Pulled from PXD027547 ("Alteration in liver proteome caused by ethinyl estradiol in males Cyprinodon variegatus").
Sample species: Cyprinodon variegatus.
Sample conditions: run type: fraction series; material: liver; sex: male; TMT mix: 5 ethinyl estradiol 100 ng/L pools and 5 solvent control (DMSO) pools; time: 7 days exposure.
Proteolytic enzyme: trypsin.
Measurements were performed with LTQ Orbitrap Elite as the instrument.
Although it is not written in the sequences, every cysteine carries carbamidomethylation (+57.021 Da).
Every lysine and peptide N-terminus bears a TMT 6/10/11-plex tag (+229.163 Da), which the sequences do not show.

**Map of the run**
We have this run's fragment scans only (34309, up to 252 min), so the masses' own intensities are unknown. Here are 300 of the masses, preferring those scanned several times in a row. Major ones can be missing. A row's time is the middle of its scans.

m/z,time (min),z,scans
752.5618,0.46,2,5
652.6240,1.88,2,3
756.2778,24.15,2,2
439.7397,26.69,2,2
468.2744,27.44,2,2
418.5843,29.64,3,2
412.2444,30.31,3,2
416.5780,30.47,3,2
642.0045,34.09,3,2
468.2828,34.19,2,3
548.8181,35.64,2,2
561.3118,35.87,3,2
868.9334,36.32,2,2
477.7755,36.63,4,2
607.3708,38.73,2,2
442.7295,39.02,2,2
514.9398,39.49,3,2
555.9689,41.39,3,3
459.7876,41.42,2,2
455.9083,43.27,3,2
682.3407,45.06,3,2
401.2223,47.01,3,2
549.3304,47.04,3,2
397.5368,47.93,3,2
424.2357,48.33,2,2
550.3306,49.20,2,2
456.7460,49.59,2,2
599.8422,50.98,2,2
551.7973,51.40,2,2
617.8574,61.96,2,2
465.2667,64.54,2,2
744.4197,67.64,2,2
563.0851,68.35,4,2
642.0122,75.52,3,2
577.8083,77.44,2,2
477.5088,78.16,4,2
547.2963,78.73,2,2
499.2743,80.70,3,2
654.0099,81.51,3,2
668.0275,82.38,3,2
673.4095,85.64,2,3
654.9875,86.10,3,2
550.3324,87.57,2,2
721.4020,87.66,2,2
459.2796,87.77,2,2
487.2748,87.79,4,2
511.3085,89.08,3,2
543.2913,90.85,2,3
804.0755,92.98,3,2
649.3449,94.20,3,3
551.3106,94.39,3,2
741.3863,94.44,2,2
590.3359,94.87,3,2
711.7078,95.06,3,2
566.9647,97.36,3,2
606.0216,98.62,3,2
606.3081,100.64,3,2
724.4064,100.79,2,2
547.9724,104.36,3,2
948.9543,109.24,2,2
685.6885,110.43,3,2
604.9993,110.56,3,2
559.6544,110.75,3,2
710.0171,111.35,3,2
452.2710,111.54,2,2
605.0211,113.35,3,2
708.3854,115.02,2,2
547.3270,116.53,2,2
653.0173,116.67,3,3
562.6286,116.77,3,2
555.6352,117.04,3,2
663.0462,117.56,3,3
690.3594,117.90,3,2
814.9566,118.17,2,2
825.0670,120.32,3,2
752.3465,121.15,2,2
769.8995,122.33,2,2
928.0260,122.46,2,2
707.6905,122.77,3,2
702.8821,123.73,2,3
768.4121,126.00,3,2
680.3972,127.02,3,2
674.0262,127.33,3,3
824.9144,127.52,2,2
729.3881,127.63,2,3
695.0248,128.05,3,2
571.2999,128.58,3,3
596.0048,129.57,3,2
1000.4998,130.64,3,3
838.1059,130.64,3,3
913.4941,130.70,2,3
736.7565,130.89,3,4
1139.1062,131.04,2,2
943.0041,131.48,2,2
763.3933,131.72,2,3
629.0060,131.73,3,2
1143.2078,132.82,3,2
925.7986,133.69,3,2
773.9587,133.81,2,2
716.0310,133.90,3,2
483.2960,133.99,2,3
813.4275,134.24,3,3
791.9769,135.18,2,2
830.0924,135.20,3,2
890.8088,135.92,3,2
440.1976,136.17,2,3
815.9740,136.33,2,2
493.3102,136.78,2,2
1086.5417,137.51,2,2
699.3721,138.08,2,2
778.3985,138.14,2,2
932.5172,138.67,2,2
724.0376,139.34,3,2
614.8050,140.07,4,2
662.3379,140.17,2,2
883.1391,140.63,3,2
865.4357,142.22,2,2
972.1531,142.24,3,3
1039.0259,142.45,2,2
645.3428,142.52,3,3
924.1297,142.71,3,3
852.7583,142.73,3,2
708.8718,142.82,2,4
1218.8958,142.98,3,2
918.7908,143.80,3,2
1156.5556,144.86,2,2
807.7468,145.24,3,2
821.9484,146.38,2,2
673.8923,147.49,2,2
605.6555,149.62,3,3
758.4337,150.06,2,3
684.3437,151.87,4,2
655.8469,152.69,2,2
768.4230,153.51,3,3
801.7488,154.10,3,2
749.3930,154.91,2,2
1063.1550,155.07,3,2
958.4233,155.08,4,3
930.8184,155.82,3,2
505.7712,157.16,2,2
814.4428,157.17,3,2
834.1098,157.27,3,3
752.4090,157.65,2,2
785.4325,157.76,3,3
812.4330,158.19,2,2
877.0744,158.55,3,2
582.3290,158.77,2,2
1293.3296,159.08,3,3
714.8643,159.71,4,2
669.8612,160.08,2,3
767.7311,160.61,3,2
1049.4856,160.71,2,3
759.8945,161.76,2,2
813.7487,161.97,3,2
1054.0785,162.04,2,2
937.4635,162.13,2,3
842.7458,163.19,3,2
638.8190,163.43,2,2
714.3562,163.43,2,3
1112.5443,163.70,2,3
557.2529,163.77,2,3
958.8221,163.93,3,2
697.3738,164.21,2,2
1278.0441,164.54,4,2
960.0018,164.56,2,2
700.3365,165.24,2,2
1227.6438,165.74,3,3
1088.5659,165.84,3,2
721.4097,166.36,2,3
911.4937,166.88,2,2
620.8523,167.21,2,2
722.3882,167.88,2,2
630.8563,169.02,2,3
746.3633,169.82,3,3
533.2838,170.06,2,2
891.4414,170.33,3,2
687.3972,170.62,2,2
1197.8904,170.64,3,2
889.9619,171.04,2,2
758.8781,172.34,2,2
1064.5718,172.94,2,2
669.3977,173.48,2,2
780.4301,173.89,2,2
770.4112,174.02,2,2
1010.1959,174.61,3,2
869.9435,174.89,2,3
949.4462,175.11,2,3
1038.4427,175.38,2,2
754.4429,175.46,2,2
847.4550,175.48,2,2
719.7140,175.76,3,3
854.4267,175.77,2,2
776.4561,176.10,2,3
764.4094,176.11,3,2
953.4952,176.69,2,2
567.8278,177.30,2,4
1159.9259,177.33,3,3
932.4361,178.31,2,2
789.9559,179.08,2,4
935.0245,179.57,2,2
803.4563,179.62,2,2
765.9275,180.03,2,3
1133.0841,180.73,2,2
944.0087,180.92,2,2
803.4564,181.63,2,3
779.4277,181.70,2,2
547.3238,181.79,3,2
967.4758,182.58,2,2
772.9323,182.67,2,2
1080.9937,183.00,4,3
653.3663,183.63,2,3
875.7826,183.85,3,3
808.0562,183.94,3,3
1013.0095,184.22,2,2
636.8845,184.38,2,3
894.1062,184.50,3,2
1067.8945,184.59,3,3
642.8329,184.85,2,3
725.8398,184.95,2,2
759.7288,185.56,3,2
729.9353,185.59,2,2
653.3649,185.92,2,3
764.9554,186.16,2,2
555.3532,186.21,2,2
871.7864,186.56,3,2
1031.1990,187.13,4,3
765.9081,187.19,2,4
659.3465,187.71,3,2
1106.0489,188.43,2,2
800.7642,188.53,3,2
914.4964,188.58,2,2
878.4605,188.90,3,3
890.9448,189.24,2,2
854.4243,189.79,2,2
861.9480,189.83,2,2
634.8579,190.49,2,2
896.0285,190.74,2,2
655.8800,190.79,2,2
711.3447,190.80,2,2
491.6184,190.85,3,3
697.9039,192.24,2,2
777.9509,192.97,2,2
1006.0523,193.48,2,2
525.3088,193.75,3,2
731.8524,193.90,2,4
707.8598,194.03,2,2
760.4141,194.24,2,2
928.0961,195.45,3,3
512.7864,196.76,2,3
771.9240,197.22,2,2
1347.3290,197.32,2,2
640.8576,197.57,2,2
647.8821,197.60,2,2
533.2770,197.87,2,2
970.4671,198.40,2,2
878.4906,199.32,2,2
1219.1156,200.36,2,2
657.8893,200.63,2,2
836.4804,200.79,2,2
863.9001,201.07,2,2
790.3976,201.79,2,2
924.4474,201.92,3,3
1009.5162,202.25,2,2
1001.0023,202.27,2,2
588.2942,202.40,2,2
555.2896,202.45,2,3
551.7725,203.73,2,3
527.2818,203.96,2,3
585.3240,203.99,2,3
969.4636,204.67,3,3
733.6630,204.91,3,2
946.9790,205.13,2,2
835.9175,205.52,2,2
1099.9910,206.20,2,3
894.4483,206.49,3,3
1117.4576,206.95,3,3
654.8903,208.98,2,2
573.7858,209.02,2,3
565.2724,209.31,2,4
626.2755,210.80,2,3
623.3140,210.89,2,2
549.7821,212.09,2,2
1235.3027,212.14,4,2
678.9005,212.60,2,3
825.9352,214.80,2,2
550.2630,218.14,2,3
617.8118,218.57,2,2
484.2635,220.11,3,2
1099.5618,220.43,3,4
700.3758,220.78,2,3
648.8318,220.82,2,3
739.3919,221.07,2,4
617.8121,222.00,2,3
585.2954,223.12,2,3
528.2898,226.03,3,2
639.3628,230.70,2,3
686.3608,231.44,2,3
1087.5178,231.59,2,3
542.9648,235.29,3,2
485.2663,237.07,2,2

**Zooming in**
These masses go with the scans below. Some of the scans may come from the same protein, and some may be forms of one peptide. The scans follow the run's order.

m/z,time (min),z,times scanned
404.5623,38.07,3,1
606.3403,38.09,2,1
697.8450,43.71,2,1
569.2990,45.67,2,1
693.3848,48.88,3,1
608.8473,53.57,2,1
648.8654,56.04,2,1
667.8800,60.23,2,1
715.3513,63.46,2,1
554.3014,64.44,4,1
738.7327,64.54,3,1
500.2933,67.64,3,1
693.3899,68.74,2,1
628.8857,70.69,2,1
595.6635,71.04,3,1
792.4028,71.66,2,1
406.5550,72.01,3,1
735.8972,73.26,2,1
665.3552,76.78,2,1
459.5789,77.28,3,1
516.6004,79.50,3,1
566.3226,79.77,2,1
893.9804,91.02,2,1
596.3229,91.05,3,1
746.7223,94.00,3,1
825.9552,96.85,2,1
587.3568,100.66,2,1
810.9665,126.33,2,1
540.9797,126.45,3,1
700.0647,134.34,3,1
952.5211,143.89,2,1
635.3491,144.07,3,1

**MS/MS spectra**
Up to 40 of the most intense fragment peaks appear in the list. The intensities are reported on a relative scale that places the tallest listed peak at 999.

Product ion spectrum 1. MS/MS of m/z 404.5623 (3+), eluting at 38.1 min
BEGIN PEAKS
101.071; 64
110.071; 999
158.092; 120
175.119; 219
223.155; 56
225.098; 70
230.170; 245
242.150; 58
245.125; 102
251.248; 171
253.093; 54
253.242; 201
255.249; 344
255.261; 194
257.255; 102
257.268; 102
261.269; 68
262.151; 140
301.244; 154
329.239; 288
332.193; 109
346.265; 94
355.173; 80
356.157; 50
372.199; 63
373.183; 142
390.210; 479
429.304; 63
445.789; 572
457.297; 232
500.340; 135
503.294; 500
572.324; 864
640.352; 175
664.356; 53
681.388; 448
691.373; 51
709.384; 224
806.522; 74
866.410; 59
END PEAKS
Best candidate: VQDHIQSR (confidence 0.99)
From: 6-phosphofructo-2-kinase/fructose-2,6-bisphosphatase-like (A0A3Q2DUV8)
Annotated peaks:
110.071: imm H
572.324: b3
503.294: y4
390.210: y3
681.388: a4
329.239: b1
230.170: cleaved tag
457.297: b2
709.384: b4
175.119: y1
640.352: y5
301.244: a1
373.183: y3-17
262.151: y2
158.092: y1-17
245.125: y2-17
225.098: DH-28 internal
101.071: imm Q
372.199: y3-18
429.304: a2
866.410: y7-17
242.150: IQ internal
253.093: DH internal
691.373: b4-18

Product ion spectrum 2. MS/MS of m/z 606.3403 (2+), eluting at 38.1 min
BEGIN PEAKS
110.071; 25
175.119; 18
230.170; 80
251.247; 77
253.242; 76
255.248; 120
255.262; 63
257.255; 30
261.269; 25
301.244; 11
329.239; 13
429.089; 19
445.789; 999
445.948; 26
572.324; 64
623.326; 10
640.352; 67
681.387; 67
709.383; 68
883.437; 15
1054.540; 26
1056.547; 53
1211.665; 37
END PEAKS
Same neutral mass as scan 1, at another charge and at about the same time. Shared peaks include that scan's b1, b3, b4, y1 and y5.
Best candidate: VQDHIQSR (confidence 0.90)
From: 6-phosphofructo-2-kinase/fructose-2,6-bisphosphatase-like (A0A3Q2DUV8)
Annotated peaks:
230.170: cleaved tag
709.383: b4
681.387: a4
640.352: y5
572.324: b3
1211.665: parent
110.071: imm H
175.119: y1
883.437: y7
329.239: b1
301.244: a1
623.326: y5-17

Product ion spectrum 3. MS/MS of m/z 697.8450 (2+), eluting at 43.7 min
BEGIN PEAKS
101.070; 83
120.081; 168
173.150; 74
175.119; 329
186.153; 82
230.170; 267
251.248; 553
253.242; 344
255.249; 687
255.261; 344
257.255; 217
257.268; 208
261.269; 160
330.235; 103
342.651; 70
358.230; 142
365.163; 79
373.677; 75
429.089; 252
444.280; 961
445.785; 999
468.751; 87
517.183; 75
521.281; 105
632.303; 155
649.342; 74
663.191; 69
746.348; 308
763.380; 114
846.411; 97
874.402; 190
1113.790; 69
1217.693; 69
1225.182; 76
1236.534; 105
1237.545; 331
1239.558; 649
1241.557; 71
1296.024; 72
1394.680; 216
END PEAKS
Best candidate: QCNNQAFQR (confidence 0.99)
From: ATP-dependent (S)-NAD(P)H-hydrate dehydratase (A0A3Q2D6V7)
Annotated peaks:
175.119: y1
746.348: b4
230.170: cleaved tag
1394.680: parent
874.402: b5
120.081: imm F
632.303: b3
358.230: b1
763.380: y6
521.281: y4
330.235: a1
846.411: a5
101.070: imm Q
373.677: y6-17(2+)
649.342: y5

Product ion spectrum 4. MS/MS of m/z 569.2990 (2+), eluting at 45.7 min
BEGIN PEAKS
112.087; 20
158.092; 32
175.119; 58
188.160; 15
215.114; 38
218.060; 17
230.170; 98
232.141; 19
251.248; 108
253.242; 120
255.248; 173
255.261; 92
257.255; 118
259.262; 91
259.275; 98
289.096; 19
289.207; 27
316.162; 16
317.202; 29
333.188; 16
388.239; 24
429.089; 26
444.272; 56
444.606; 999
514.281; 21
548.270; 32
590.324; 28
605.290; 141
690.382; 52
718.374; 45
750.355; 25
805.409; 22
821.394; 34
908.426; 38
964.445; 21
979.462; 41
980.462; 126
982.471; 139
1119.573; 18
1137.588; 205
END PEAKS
Best candidate: SACGISTGR (confidence 0.99)
From: Large ribosomal subunit protein eL34 (A0A3Q2D6G0)
Annotated peaks:
1137.588: parent
605.290: b4
230.170: cleaved tag
175.119: y1
690.382: a5
718.374: b5
215.114: y2-17
821.394: y8
158.092: y1-17
548.270: b3
317.202: b1
590.324: y6
289.207: a1
750.355: y7
388.239: b2
805.409: b6
112.087: imm R-17
232.141: y2
316.162: y3-17
333.188: y3

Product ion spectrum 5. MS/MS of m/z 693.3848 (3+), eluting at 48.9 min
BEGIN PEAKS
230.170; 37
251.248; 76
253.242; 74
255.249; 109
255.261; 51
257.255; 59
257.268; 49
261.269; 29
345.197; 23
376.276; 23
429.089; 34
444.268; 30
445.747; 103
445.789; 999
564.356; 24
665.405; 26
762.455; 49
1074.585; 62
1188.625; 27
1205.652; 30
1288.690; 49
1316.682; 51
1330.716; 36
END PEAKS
Best candidate: DKEQDGGQPTSTK (confidence 0.90)
From: Proline-rich coiled-coil 2A (A0A3Q2CAP3)
Annotated peaks:
1074.585: b5
1316.682: b8
762.455: y5
1288.690: a8
230.170: cleaved tag
1188.625: b7
665.405: y4
564.356: y3
376.276: y1
345.197: b1

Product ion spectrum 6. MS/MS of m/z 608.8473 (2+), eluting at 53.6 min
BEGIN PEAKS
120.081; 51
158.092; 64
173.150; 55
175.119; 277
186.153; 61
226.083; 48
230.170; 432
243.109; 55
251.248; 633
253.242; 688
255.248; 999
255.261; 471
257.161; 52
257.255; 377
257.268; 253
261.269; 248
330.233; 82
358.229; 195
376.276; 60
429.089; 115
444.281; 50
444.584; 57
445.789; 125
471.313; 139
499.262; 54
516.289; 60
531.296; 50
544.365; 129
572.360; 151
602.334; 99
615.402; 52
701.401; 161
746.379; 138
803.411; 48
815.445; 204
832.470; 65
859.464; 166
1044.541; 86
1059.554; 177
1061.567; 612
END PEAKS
Best candidate: QLTENQVR (confidence 0.99)
From: Serine/threonine-protein phosphatase (A0A3Q2D8W4)
Annotated peaks:
230.170: cleaved tag
175.119: y1
815.445: b5
358.229: b1
859.464: y7
701.401: b4
572.360: b3
471.313: b2
746.379: y6
544.365: a3
330.233: a1
158.092: y1-17
516.289: y4
499.262: y4-17
257.161: y2-17

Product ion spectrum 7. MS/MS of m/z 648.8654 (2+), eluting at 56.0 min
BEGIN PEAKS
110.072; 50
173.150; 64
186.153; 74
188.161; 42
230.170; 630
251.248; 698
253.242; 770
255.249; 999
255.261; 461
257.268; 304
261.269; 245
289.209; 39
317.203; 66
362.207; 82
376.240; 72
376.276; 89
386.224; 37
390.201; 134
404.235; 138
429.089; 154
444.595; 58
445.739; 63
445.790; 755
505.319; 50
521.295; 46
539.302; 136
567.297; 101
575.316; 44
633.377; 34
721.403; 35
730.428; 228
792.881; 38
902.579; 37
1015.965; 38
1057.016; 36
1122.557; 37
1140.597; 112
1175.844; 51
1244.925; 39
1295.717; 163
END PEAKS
Best candidate: SSYPQEK (confidence 0.90)
From: Nucleoporin Nup37 (A0A3Q2E8M5)
Annotated peaks:
230.170: cleaved tag
730.428: y4
404.235: b2
539.302: a3
567.297: b3
376.276: y1
376.240: a2
317.203: b1
505.319: y2
289.209: a1
386.224: b2-18
633.377: y3

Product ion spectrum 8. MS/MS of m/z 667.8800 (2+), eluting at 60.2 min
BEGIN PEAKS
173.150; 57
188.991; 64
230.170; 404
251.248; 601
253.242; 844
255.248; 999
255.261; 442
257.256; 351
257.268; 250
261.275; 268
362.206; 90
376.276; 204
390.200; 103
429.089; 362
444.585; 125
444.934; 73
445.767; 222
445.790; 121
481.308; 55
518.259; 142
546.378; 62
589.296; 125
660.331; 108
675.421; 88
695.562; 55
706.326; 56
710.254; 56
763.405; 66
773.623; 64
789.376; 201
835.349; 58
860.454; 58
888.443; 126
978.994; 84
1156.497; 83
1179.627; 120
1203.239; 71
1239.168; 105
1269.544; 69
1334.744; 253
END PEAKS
Best candidate: CQAAEVAK (confidence 0.99)
From: Rho guanine nucleotide exchange factor (GEF) 1 (A0A3Q2D1S0)
Annotated peaks:
230.170: cleaved tag
1334.744: parent
376.276: y1
789.376: b5
518.259: b2
888.443: b6
589.296: b3
660.331: b4
390.200: b1
362.206: a1
675.421: y4
546.378: y3

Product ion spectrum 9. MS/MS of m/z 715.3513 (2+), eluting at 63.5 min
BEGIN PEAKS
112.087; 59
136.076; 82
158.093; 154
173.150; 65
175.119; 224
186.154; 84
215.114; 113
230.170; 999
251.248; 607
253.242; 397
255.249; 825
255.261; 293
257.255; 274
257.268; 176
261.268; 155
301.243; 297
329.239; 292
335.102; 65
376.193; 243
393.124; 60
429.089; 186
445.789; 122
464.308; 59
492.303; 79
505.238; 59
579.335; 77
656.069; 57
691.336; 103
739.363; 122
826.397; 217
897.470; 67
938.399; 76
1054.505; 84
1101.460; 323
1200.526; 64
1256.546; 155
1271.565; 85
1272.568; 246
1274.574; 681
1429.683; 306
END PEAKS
Best candidate: VYSCSVEGSGR (confidence 0.99)
From: ATP-dependent (S)-NAD(P)H-hydrate dehydratase (A0A3Q2D6V7)
Annotated peaks:
230.170: cleaved tag
1101.460: y10
301.243: a1
329.239: b1
376.193: y4
175.119: y1
826.397: b5
158.093: y1-17
739.363: b4
215.114: y2-17
691.336: y7
1054.505: b7
136.076: imm Y
492.303: b2
579.335: b3
938.399: y9
335.102: SCS internal
112.087: imm R-17
464.308: a2
505.238: y5

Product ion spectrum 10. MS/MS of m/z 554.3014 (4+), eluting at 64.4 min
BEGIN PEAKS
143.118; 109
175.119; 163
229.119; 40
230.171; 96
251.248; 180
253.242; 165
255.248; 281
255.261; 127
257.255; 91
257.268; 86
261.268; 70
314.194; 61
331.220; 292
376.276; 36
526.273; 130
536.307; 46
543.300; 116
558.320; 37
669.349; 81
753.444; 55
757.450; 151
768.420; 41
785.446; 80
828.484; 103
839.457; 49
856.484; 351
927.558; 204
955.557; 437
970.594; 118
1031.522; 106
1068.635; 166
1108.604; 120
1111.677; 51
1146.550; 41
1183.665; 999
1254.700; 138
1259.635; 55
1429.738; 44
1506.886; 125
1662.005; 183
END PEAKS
Best candidate: DRGQVAVLDATNTTPDRR (confidence 0.99)
From: 6-phosphofructo-2-kinase/fructose-2,6-bisphosphatase-like (A0A3Q2DUV8)
Annotated peaks:
1183.665: b9
955.557: b7
856.484: b6
331.220: y2
927.558: a7
1068.635: b8
175.119: y1
757.450: a5
1254.700: b10
526.273: y4-17
543.300: y4
1031.522: y9
828.484: a6
230.171: cleaved tag
669.349: b4-17
785.446: b5
314.194: y2-17
1259.635: y11
839.457: b6-17
1429.738: y13
768.420: b5-17
1146.550: y10
229.119: LD internal
558.320: b3

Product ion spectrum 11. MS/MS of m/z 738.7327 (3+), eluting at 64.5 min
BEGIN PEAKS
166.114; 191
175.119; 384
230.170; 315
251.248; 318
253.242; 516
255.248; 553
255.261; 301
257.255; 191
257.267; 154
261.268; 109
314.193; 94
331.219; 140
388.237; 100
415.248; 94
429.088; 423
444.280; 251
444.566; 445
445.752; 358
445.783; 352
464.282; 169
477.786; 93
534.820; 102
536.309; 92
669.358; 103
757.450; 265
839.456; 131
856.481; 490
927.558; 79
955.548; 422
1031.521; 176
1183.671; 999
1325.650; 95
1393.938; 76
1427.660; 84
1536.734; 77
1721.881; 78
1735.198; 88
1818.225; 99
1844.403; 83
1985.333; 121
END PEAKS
The same neutral mass as scan 10, in a different charge state and at about the same time. The peaks in common include scan 10's b6, b7, b9, y1, y2 and y9.
Best candidate: DRGQVAVLDATNTTPDRR (confidence 0.90)
From: 6-phosphofructo-2-kinase/fructose-2,6-bisphosphatase-like (A0A3Q2DUV8)
Annotated peaks:
1183.671: b9
856.481: b6
955.548: b7
175.119: y1
230.170: cleaved tag
166.114: y2(2+)
1031.521: y9
331.219: y2
839.456: b6-17
534.820: b8(2+)
314.193: y2-17
927.558: a7

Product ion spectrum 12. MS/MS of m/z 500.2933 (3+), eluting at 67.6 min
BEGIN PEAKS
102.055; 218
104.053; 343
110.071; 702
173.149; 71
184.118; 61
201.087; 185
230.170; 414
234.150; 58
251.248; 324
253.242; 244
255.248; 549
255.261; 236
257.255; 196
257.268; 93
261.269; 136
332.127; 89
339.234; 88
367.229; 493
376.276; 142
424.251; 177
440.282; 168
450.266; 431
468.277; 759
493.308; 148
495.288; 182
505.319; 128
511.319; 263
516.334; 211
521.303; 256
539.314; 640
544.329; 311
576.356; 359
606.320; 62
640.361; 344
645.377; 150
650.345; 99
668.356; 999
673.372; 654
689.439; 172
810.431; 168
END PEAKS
Best candidate: TNVEHLAEK (confidence 0.99)
From: ATP-dependent 6-phosphofructokinase (A0A3Q2GNP6)
Annotated peaks:
110.071: imm H
673.372: b4
230.170: cleaved tag
576.356: y3
544.329: b3
102.055: imm E
516.334: a3
689.439: y4
810.431: b5
645.377: a4
376.276: y1
505.319: y2

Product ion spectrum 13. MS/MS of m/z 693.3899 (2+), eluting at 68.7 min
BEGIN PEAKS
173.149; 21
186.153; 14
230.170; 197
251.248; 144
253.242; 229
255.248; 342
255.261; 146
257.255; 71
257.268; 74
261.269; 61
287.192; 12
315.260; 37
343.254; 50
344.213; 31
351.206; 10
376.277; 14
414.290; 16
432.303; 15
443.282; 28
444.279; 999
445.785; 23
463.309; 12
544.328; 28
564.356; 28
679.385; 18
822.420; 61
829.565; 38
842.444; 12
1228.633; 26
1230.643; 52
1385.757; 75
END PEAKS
Best candidate: GGVTYDTSK (confidence 0.90)
From: GDP-L-fucose synthase (A0A3Q2DU18)
Annotated peaks:
230.170: cleaved tag
822.420: b6
344.213: b2
443.282: b3
544.328: b4
564.356: y3
679.385: y4
376.277: y1
463.309: y2
287.192: b1
842.444: y5

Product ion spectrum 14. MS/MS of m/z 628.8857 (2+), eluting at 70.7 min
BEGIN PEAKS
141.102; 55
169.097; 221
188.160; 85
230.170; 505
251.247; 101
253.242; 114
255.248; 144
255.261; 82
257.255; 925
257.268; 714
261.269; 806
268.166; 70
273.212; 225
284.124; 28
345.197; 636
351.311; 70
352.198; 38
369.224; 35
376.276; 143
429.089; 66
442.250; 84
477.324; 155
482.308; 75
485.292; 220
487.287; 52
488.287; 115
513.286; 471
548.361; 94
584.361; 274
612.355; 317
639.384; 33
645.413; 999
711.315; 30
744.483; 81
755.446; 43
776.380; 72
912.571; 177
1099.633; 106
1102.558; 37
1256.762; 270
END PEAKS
Best candidate: DPAVPATK (confidence 0.99)
From: Vitellogenin domain-containing protein (A0A3Q2FF28)
Annotated peaks:
645.413: y4
345.197: b1
230.170: cleaved tag
513.286: b3
612.355: b4
584.361: a4
1256.762: parent
485.292: a3
912.571: y7
477.324: y2
376.276: y1
548.361: y3
442.250: b2
744.483: y5
268.166: PAV internal

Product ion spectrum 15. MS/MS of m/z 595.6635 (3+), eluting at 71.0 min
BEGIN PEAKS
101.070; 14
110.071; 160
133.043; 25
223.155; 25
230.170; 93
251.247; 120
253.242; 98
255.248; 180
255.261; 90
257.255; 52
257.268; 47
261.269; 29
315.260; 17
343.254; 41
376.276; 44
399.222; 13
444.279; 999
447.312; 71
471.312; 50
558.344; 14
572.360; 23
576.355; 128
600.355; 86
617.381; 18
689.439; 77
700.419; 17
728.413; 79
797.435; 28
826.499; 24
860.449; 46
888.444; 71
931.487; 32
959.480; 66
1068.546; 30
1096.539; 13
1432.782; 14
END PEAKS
Best candidate: LQEQCAHIEAK (confidence 0.99)
From: Nucleosome assembly protein 1-like 4a (A0A3Q2DNG1)
Annotated peaks:
110.071: imm H
576.355: y3
230.170: cleaved tag
600.355: b3
728.413: b4
689.439: y4
888.444: b5
447.312: y2
959.480: b6
471.312: b2
860.449: a5
376.276: y1
343.254: b1
931.487: a6
1068.546: a7
133.043: imm C(cam)
826.499: y5
572.360: a3
315.260: a1
700.419: a4
101.070: imm Q
558.344: y3-18
1096.539: b7

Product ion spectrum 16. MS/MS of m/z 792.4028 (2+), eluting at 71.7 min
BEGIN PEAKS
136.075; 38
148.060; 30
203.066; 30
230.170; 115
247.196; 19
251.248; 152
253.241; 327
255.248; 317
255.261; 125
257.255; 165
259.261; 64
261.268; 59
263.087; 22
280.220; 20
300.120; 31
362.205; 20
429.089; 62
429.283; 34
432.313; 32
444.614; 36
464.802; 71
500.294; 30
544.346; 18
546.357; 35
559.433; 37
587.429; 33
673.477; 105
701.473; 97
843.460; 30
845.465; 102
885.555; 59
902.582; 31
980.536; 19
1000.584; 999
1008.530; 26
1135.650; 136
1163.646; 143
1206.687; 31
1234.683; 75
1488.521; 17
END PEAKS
Best candidate: KNPSDYASDE (confidence 0.99)
From: Cytochrome b-c1 complex subunit 8 (A0A3Q2ED52)
Annotated peaks:
1000.584: b5
1163.646: b6
1135.650: a6
230.170: cleaved tag
673.477: a2
701.473: b2
1234.683: b7
885.555: b4
136.075: imm Y
559.433: a1
587.429: b1
300.120: PSD internal
1206.687: a7
148.060: y1
203.066: SD internal
263.087: y2

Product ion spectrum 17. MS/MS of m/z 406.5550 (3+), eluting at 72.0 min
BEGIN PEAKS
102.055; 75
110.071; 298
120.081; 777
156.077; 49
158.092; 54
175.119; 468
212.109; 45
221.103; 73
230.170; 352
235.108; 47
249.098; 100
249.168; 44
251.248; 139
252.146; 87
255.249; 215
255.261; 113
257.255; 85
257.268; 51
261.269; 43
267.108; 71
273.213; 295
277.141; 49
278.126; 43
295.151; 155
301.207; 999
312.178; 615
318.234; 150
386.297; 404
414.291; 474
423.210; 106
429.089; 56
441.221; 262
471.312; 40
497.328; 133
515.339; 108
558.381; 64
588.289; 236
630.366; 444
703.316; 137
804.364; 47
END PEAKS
Best candidate: AITDFEHR (confidence 0.99)
From: ATP-dependent 6-phosphofructokinase (A0A3Q2GNP6)
Annotated peaks:
301.207: b1
120.081: imm F
312.178: y2
414.291: b2
175.119: y1
630.366: b4
386.297: a2
230.170: cleaved tag
110.071: imm H
273.213: a1
441.221: y3
588.289: y4
295.151: y2-17
703.316: y5
497.328: b3-18
515.339: b3
423.210: y3-18
249.098: EH-18 internal
102.055: imm E
267.108: EH internal
158.092: y1-17
804.364: y6
235.108: y5(3+)
212.109: y3-18(2+)

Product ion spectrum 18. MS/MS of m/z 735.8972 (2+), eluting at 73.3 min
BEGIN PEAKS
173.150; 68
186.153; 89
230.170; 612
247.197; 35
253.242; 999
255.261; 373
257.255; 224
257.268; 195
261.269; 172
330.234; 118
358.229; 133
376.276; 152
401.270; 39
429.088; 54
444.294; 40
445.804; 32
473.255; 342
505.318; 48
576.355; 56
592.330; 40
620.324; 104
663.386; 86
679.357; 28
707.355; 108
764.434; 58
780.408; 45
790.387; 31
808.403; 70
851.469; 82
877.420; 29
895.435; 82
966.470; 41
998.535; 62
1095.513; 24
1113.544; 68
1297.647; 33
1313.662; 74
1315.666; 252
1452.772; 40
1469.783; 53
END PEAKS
Best candidate: QDFSTSAEK (confidence 0.99)
From: C-type lectin domain family 17, member A-like (A0A3Q2EJN7)
Annotated peaks:
230.170: cleaved tag
473.255: b2
376.276: y1
358.229: b1
330.234: a1
707.355: b4
620.324: b3
663.386: y4
895.435: b6
851.469: y6
808.403: b5
998.535: y7
764.434: y5
576.355: y3
505.318: y2
780.408: a5
966.470: b7
592.330: a3
790.387: b5-18
877.420: b6-18
679.357: a4
1095.513: b8

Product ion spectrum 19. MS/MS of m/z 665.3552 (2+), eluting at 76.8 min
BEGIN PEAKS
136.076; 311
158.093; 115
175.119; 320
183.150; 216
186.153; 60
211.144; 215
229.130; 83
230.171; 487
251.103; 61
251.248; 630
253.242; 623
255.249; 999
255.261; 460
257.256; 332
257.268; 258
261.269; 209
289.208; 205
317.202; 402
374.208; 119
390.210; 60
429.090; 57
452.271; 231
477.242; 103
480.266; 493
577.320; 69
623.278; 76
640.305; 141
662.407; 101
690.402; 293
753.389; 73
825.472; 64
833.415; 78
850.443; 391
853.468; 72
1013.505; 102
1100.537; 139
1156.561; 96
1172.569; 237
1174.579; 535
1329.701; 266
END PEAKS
Best candidate: SYPIYSGSAR (confidence 0.99)
From: All-trans-retinol 13,14-reductase (A0A3Q2CY84)
Annotated peaks:
480.266: b2
230.171: cleaved tag
317.202: b1
850.443: y8
175.119: y1
136.076: imm Y
690.402: b4
1329.701: parent
452.271: a2
289.208: a1
640.305: y6
374.208: YPI internal
158.093: y1-17
477.242: y5
1013.505: y9
662.407: a4
229.130: y2-17
833.415: y8-17
623.278: y6-17
753.389: y7
853.468: b5
577.320: b3
825.472: a5
390.210: y4

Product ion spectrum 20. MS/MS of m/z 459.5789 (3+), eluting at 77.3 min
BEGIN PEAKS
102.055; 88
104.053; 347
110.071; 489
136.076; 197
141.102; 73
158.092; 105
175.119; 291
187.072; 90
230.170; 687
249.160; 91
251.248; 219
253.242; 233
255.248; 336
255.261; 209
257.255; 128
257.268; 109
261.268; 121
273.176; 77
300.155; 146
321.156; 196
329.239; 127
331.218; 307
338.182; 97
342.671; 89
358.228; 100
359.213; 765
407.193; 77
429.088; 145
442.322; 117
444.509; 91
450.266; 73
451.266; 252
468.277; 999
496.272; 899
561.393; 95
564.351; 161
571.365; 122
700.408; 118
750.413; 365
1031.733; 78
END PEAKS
Best candidate: EHMGEILYR (confidence 0.99)
From: H(+)-transporting two-sector ATPase (A0A3Q2EC50)
Annotated peaks:
468.277: a2
496.272: b2
359.213: b1
230.170: cleaved tag
110.071: imm H
750.413: y6
104.053: imm M
331.218: a1
175.119: y1
451.266: y3
136.076: imm Y
321.156: y2-17
564.351: y4
300.155: GEI internal
158.092: y1-17
338.182: y2
187.072: GE internal
342.671: b4(2+)
102.055: imm E
407.193: b5(2+)

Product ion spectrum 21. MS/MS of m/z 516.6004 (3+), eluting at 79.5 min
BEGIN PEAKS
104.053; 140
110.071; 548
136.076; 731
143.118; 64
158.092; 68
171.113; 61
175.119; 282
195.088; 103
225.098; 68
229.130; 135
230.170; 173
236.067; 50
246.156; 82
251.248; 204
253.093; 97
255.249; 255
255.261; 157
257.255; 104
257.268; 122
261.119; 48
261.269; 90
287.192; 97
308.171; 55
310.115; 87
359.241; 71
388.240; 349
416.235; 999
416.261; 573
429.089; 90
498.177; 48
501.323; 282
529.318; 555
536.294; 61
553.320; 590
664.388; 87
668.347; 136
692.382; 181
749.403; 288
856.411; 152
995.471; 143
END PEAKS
Best candidate: GEIYGMDHGIAR (confidence 0.99)
From: All-trans-retinol 13,14-reductase (A0A3Q2CY84)
Annotated peaks:
416.235: b2
136.076: imm Y
553.320: y5
416.261: y4
529.318: b3
110.071: imm H
388.240: a2
749.403: b5
175.119: y1
501.323: a3
692.382: b4
230.170: cleaved tag
856.411: y8
995.471: b7
104.053: imm M
668.347: y6
229.130: y2-17
195.088: HG internal
253.093: DH internal
287.192: b1
664.388: a4
310.115: DHG internal
246.156: y2
359.241: y3
225.098: DH-28 internal
158.092: y1-17
143.118: GI-28 internal
171.113: GI internal
536.294: y5-17
308.171: HGI internal

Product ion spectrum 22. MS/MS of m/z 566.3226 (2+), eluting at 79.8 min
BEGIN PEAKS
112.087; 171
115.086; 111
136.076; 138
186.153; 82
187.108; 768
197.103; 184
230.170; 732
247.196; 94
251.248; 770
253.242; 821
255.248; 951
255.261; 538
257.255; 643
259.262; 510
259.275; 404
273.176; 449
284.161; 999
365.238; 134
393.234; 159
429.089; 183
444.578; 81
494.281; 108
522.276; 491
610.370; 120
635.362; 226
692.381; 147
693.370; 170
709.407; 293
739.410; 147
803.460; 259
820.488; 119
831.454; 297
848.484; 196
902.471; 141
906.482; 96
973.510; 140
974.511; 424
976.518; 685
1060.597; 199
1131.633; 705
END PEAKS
Best candidate: YELGRPPA (confidence 0.99)
From: 40S ribosomal protein S8 (A0A3Q2EBP2)
Annotated peaks:
284.161: y3
187.108: y2
230.170: cleaved tag
1131.633: parent
522.276: b2
831.454: b5-17
635.362: b3
848.484: b5
112.087: imm R-17
393.234: b1
739.410: y7
692.381: b4
136.076: imm Y
365.238: a1
610.370: y6
820.488: a5
494.281: a2

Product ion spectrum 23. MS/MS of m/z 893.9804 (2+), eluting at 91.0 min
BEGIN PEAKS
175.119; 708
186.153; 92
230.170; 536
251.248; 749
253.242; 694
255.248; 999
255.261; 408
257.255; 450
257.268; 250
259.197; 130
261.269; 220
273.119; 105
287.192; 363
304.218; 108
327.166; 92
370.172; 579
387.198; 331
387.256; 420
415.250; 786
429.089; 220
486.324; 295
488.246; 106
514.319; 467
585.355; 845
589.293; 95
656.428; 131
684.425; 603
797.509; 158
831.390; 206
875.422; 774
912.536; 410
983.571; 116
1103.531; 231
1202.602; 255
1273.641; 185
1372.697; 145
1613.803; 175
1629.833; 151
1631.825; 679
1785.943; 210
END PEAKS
Best candidate: GQVAVLDATNTTPDR (confidence 0.99)
From: 6-phosphofructo-2-kinase/fructose-2,6-bisphosphatase-like (A0A3Q2DUV8)
Annotated peaks:
585.355: b4
415.250: b2
875.422: y8
175.119: y1
684.425: b5
370.172: y3-17
230.170: cleaved tag
514.319: b3
387.256: a2
912.536: b7
287.192: b1
387.198: y3
486.324: a3
1202.602: y11
1103.531: y10
1273.641: y12
797.509: b6
1372.697: y13
656.428: a5
259.197: a1
983.571: b8
488.246: y4
273.119: y2-17
589.293: y5

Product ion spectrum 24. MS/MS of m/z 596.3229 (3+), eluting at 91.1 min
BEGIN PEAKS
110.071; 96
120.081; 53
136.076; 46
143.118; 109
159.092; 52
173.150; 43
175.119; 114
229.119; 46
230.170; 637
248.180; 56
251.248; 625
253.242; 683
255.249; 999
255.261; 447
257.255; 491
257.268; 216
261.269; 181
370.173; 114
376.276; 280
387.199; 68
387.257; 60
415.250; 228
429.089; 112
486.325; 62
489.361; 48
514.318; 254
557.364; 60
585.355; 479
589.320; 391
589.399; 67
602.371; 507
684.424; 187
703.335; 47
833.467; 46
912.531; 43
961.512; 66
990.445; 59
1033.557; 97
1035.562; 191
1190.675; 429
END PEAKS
Same neutral mass as scan 23, in a different charge state and at about the same time. Shared peaks include that scan's b2, b3, b4, b5, b7, y1 and y3.
Best candidate: GQVAVLDATNTTPDR (confidence 0.99)
From: 6-phosphofructo-2-kinase/fructose-2,6-bisphosphatase-like (A0A3Q2DUV8)
Annotated peaks:
230.170: cleaved tag
585.355: b4
514.318: b3
415.250: b2
684.424: b5
370.173: y3-17
175.119: y1
387.199: y3
486.325: a3
387.257: a2
557.364: a4
990.445: y9
703.335: y6
912.531: b7

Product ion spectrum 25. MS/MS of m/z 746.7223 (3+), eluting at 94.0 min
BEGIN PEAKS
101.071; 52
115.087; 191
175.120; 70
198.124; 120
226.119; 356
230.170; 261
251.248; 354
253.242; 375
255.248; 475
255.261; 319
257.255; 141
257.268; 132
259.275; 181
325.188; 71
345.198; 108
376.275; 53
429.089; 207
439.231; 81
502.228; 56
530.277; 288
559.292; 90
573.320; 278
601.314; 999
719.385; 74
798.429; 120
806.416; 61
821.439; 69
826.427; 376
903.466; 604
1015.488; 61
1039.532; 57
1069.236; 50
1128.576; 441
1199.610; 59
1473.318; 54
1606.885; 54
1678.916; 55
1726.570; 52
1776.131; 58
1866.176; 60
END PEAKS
Best candidate: N[Deamidated]GQAPQVNAPQPSGPYINR (confidence 0.99)
From: Synaptosomal-associated protein (A0A3Q2E8I1)
Annotated peaks:
601.314: b4
903.466: y8
1128.576: y10
826.427: b6
226.119: PQ internal
530.277: b3
573.320: a4
230.170: cleaved tag
198.124: PQ-28 internal
798.429: a6
345.198: b1
439.231: PQVN internal
719.385: y6
325.188: PQV internal
175.120: y1
806.416: y7
1199.610: y11
1039.532: b8
502.228: PSGPY internal
101.071: imm Q

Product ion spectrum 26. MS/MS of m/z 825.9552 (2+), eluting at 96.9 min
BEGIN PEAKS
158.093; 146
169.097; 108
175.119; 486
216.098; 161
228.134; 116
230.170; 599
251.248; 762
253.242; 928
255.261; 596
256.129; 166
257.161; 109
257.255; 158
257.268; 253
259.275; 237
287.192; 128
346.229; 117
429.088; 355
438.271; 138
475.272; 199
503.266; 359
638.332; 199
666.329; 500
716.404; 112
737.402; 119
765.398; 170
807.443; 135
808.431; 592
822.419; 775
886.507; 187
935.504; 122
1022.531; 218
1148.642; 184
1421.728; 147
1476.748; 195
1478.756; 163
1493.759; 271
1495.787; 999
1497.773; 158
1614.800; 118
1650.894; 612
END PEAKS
Best candidate: GSEYVGISQVQVR (confidence 0.99)
From: Ig-like domain-containing protein (A0A3Q2CMM1)
Annotated peaks:
822.419: b6
1650.894: parent
230.170: cleaved tag
666.329: b4
175.119: y1
503.266: b3
1022.531: b8
475.272: a3
638.332: a4
886.507: y8
1148.642: y10
765.398: b5
158.093: y1-17
287.192: b1
935.504: b7
737.402: a5
346.229: a2
716.404: y6
257.161: y2-17

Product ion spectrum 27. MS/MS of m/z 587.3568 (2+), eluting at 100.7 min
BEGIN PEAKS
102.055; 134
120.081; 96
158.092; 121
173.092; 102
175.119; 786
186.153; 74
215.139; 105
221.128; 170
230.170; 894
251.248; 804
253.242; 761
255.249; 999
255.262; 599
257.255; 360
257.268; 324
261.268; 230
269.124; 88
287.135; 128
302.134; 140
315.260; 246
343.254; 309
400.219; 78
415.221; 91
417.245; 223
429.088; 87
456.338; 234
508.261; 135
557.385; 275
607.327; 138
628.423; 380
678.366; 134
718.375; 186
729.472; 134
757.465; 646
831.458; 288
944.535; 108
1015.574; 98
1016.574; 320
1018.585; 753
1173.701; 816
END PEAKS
Best candidate: LITAEIER (confidence 0.99)
From: KH domain-containing, RNA-binding, signal transduction-associated protein 1 (A0A3Q2FUE2)
Annotated peaks:
230.170: cleaved tag
1173.701: parent
175.119: y1
757.465: b5
628.423: b4
343.254: b1
831.458: y7
557.385: b3
315.260: a1
456.338: b2
417.245: y3
718.375: y6
302.134: TAE internal
102.055: imm E
729.472: a5
287.135: y2-17
158.092: y1-17
415.221: ITAE internal
400.219: y3-17

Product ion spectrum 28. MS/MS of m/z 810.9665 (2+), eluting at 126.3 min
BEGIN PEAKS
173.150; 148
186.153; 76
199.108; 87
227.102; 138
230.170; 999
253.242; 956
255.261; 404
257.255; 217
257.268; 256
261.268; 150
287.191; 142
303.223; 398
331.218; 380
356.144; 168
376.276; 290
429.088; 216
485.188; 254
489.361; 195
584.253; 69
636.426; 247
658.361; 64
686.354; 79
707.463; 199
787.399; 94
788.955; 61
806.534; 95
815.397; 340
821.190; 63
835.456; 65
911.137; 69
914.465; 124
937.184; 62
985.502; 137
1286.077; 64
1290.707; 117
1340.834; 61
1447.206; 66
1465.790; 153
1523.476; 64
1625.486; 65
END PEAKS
Best candidate: TPEEEVAFLK (confidence 0.99)
From: C-type lectin domain family 17, member A-like (A0A3Q2EJN7)
Annotated peaks:
230.170: cleaved tag
303.223: a1
331.218: b1
815.397: b5
376.276: y1
485.188: PEEE internal
636.426: y3
707.463: y4
489.361: y2
356.144: PEE internal
985.502: b7
914.465: b6
1290.707: y9
806.534: y5
787.399: a5
686.354: b4
584.253: PEEEV internal
658.361: a4

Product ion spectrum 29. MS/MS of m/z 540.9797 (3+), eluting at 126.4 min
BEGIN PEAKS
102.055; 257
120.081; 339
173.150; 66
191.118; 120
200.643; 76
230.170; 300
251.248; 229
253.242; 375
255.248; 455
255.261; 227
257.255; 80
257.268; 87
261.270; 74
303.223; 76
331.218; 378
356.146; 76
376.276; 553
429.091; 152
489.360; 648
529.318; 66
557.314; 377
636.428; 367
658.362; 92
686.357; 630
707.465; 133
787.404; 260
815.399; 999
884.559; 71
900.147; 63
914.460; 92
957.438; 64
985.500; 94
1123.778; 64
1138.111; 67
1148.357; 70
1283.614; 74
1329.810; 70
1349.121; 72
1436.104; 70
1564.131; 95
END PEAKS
Same neutral mass as scan 28, at another charge and at about the same time. Shared peaks include scan 28's b4, b5, b6, b7, y1, y2, y3 and y4.
Best candidate: TPEEEVAFLK (confidence 0.99)
From: C-type lectin domain family 17, member A-like (A0A3Q2EJN7)
Annotated peaks:
815.399: b5
489.360: y2
686.357: b4
376.276: y1
331.218: b1
557.314: b3
636.428: y3
120.081: imm F
230.170: cleaved tag
787.404: a5
102.055: imm E
707.465: y4
985.500: b7
658.362: a4
914.460: b6
303.223: a1
356.146: PEE internal
529.318: a3

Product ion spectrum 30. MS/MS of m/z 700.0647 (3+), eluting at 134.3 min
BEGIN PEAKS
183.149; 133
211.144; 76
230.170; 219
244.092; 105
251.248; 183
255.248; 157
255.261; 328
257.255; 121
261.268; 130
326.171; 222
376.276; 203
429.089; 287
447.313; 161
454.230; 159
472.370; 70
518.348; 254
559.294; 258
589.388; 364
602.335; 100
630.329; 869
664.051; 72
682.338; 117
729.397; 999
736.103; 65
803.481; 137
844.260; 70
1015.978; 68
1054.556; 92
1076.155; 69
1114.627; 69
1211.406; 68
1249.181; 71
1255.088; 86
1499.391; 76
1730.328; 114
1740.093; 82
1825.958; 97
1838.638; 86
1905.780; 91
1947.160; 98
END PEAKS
Best candidate: AEEAVPLDQLDVAAAK (confidence 0.99)
From: ATP synthase F(1) complex subunit delta, mitochondrial (A0A3Q2E3D0)
Annotated peaks:
729.397: b5
630.329: b4
589.388: y4
559.294: b3
518.348: y3
326.171: PLD internal
230.170: cleaved tag
376.276: y1
447.313: y2
454.230: PLDQ internal
803.481: y6
183.149: PL-28 internal
682.338: PLDQLD internal
244.092: DQ internal
602.335: a4
1054.556: b8
211.144: PL internal

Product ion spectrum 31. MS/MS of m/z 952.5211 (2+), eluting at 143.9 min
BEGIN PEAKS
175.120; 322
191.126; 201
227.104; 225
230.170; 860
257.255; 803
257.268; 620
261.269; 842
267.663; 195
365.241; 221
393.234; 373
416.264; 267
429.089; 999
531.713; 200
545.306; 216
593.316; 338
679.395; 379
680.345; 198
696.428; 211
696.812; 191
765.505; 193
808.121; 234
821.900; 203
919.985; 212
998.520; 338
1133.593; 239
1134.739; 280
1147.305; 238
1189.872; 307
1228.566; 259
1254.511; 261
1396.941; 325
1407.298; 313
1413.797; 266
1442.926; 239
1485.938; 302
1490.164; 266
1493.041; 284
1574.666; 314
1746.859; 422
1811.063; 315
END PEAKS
Best candidate: YEASILGGLPEEGLAR (confidence 0.90)
From: Vitellogenin domain-containing protein (A0A3Q2FF28)
Annotated peaks:
230.170: cleaved tag
393.234: b1
593.316: b3
998.520: y10
175.120: y1
416.264: y4
365.241: a1
545.306: y5
680.345: b4

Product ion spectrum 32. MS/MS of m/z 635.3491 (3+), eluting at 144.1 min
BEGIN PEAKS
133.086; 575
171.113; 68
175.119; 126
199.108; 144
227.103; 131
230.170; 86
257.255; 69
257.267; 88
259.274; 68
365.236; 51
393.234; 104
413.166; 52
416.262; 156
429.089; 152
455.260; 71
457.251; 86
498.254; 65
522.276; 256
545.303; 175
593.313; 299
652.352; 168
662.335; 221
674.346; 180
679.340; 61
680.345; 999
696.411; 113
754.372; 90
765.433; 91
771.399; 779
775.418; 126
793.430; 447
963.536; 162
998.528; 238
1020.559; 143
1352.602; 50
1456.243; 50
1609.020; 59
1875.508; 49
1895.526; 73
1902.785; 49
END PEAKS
Same neutral mass as scan 31, at another charge and at about the same time. The peaks in common include scan 31's b1, b3, b4, y1, y4, y5 and y10.
Best candidate: YEASILGGLPEEGLAR (confidence 0.99)
From: Vitellogenin domain-containing protein (A0A3Q2FF28)
Annotated peaks:
680.345: b4
771.399: y7
793.430: b5
593.313: b3
522.276: b2
998.528: y10
662.335: b4-18
674.346: y6
545.303: y5
652.352: a4
963.536: b7
416.262: y4
199.108: PE-28 internal
1020.559: b8
227.103: PE internal
175.119: y1
775.418: b5-18
393.234: b1
765.433: a5
754.372: y7-17
230.170: cleaved tag
171.113: LG internal
413.166: PEEG internal
365.236: a1

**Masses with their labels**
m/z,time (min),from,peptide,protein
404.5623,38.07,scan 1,VQDHIQSR,"6-phosphofructo-2-kinase/fructose-2,6-bisphosphatase-like (A0A3Q2DUV8)"
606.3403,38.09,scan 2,VQDHIQSR,"6-phosphofructo-2-kinase/fructose-2,6-bisphosphatase-like (A0A3Q2DUV8)"
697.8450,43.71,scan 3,QCNNQAFQR,ATP-dependent (S)-NAD(P)H-hydrate dehydratase (A0A3Q2D6V7)
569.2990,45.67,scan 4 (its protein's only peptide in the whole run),SACGISTGR,Large ribosomal subunit protein eL34 (A0A3Q2D6G0) (rests on one peptide)
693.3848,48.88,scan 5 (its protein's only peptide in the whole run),DKEQDGGQPTSTK,Proline-rich coiled-coil 2A (A0A3Q2CAP3) (rests on one peptide)
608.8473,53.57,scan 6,QLTENQVR,Serine/threonine-protein phosphatase (A0A3Q2D8W4)
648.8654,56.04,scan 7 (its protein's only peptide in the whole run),SSYPQEK,Nucleoporin Nup37 (A0A3Q2E8M5) (rests on one peptide)
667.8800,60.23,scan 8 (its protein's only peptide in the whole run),CQAAEVAK,Rho guanine nucleotide exchange factor (GEF) 1 (A0A3Q2D1S0) (rests on one peptide)
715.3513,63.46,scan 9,VYSCSVEGSGR,ATP-dependent (S)-NAD(P)H-hydrate dehydratase (A0A3Q2D6V7)
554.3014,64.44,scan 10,DRGQVAVLDATNTTPDRR,"6-phosphofructo-2-kinase/fructose-2,6-bisphosphatase-like (A0A3Q2DUV8)"
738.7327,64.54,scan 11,DRGQVAVLDATNTTPDRR,"6-phosphofructo-2-kinase/fructose-2,6-bisphosphatase-like (A0A3Q2DUV8)"
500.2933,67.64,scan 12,TNVEHLAEK,ATP-dependent 6-phosphofructokinase (A0A3Q2GNP6)
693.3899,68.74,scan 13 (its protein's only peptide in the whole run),GGVTYDTSK,GDP-L-fucose synthase (A0A3Q2DU18) (rests on one peptide)
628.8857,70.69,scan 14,DPAVPATK,Vitellogenin domain-containing protein (A0A3Q2FF28)
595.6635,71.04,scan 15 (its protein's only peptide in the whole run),LQEQCAHIEAK,Nucleosome assembly protein 1-like 4a (A0A3Q2DNG1) (rests on one peptide)
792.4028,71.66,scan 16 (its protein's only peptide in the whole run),KNPSDYASDE,Cytochrome b-c1 complex subunit 8 (A0A3Q2ED52) (rests on one peptide)
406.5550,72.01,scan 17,AITDFEHR,ATP-dependent 6-phosphofructokinase (A0A3Q2GNP6)
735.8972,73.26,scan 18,QDFSTSAEK,"C-type lectin domain family 17, member A-like (A0A3Q2EJN7)"
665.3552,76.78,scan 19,SYPIYSGSAR,"All-trans-retinol 13,14-reductase (A0A3Q2CY84)"
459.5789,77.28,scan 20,EHMGEILYR,H(+)-transporting two-sector ATPase (A0A3Q2EC50)
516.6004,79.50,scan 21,GEIYGMDHGIAR,"All-trans-retinol 13,14-reductase (A0A3Q2CY84)"
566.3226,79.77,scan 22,YELGRPPA,40S ribosomal protein S8 (A0A3Q2EBP2)
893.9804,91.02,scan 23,GQVAVLDATNTTPDR,"6-phosphofructo-2-kinase/fructose-2,6-bisphosphatase-like (A0A3Q2DUV8)"
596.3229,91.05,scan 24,GQVAVLDATNTTPDR,"6-phosphofructo-2-kinase/fructose-2,6-bisphosphatase-like (A0A3Q2DUV8)"
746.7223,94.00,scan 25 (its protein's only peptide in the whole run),N[Deamidated]GQAPQVNAPQPSGPYINR,Synaptosomal-associated protein (A0A3Q2E8I1) (rests on one peptide)
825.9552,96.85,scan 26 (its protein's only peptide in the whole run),GSEYVGISQVQVR,Ig-like domain-containing protein (A0A3Q2CMM1) (rests on one peptide)
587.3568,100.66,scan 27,LITAEIER,"KH domain-containing, RNA-binding, signal transduction-associated protein 1 (A0A3Q2FUE2)"
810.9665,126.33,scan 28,TPEEEVAFLK,"C-type lectin domain family 17, member A-like (A0A3Q2EJN7)"
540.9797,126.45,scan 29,TPEEEVAFLK,"C-type lectin domain family 17, member A-like (A0A3Q2EJN7)"
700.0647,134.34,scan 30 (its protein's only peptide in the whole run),AEEAVPLDQLDVAAAK,"ATP synthase F(1) complex subunit delta, mitochondrial (A0A3Q2E3D0) (rests on one peptide)"
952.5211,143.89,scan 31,YEASILGGLPEEGLAR,Vitellogenin domain-containing protein (A0A3Q2FF28)
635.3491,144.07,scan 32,YEASILGGLPEEGLAR,Vitellogenin domain-containing protein (A0A3Q2FF28)

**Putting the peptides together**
- Scans 1, 2, 10, 11, 23 and 24: 3 peptides of 6-phosphofructo-2-kinase/fructose-2,6-bisphosphatase-like (A0A3Q2DUV8). These scans cover residues 122-139 and 231-238 of its 470 residues.
- Scans 3 and 9: 2 peptides of ATP-dependent (S)-NAD(P)H-hydrate dehydratase (A0A3Q2D6V7). These scans cover residues 552-562 and 610-618 of its 642 residues.
- Scans 12 and 17: 2 peptides of ATP-dependent 6-phosphofructokinase (A0A3Q2GNP6). These scans cover residues 606-614 and 727-734 of its 780 residues.
- Scans 14, 31 and 32: 2 peptides of Vitellogenin domain-containing protein (A0A3Q2FF28). These scans cover residues 27-42 and 80-87 of its 110 residues.
- Scans 18, 28 and 29: 2 peptides of C-type lectin domain family 17, member A-like (A0A3Q2EJN7). These scans cover residues 41-50 and 103-111 of its 222 residues.
- Scans 19 and 21: 2 peptides of All-trans-retinol 13,14-reductase (A0A3Q2CY84). These scans cover residues 163-172 and 530-541 of its 611 residues.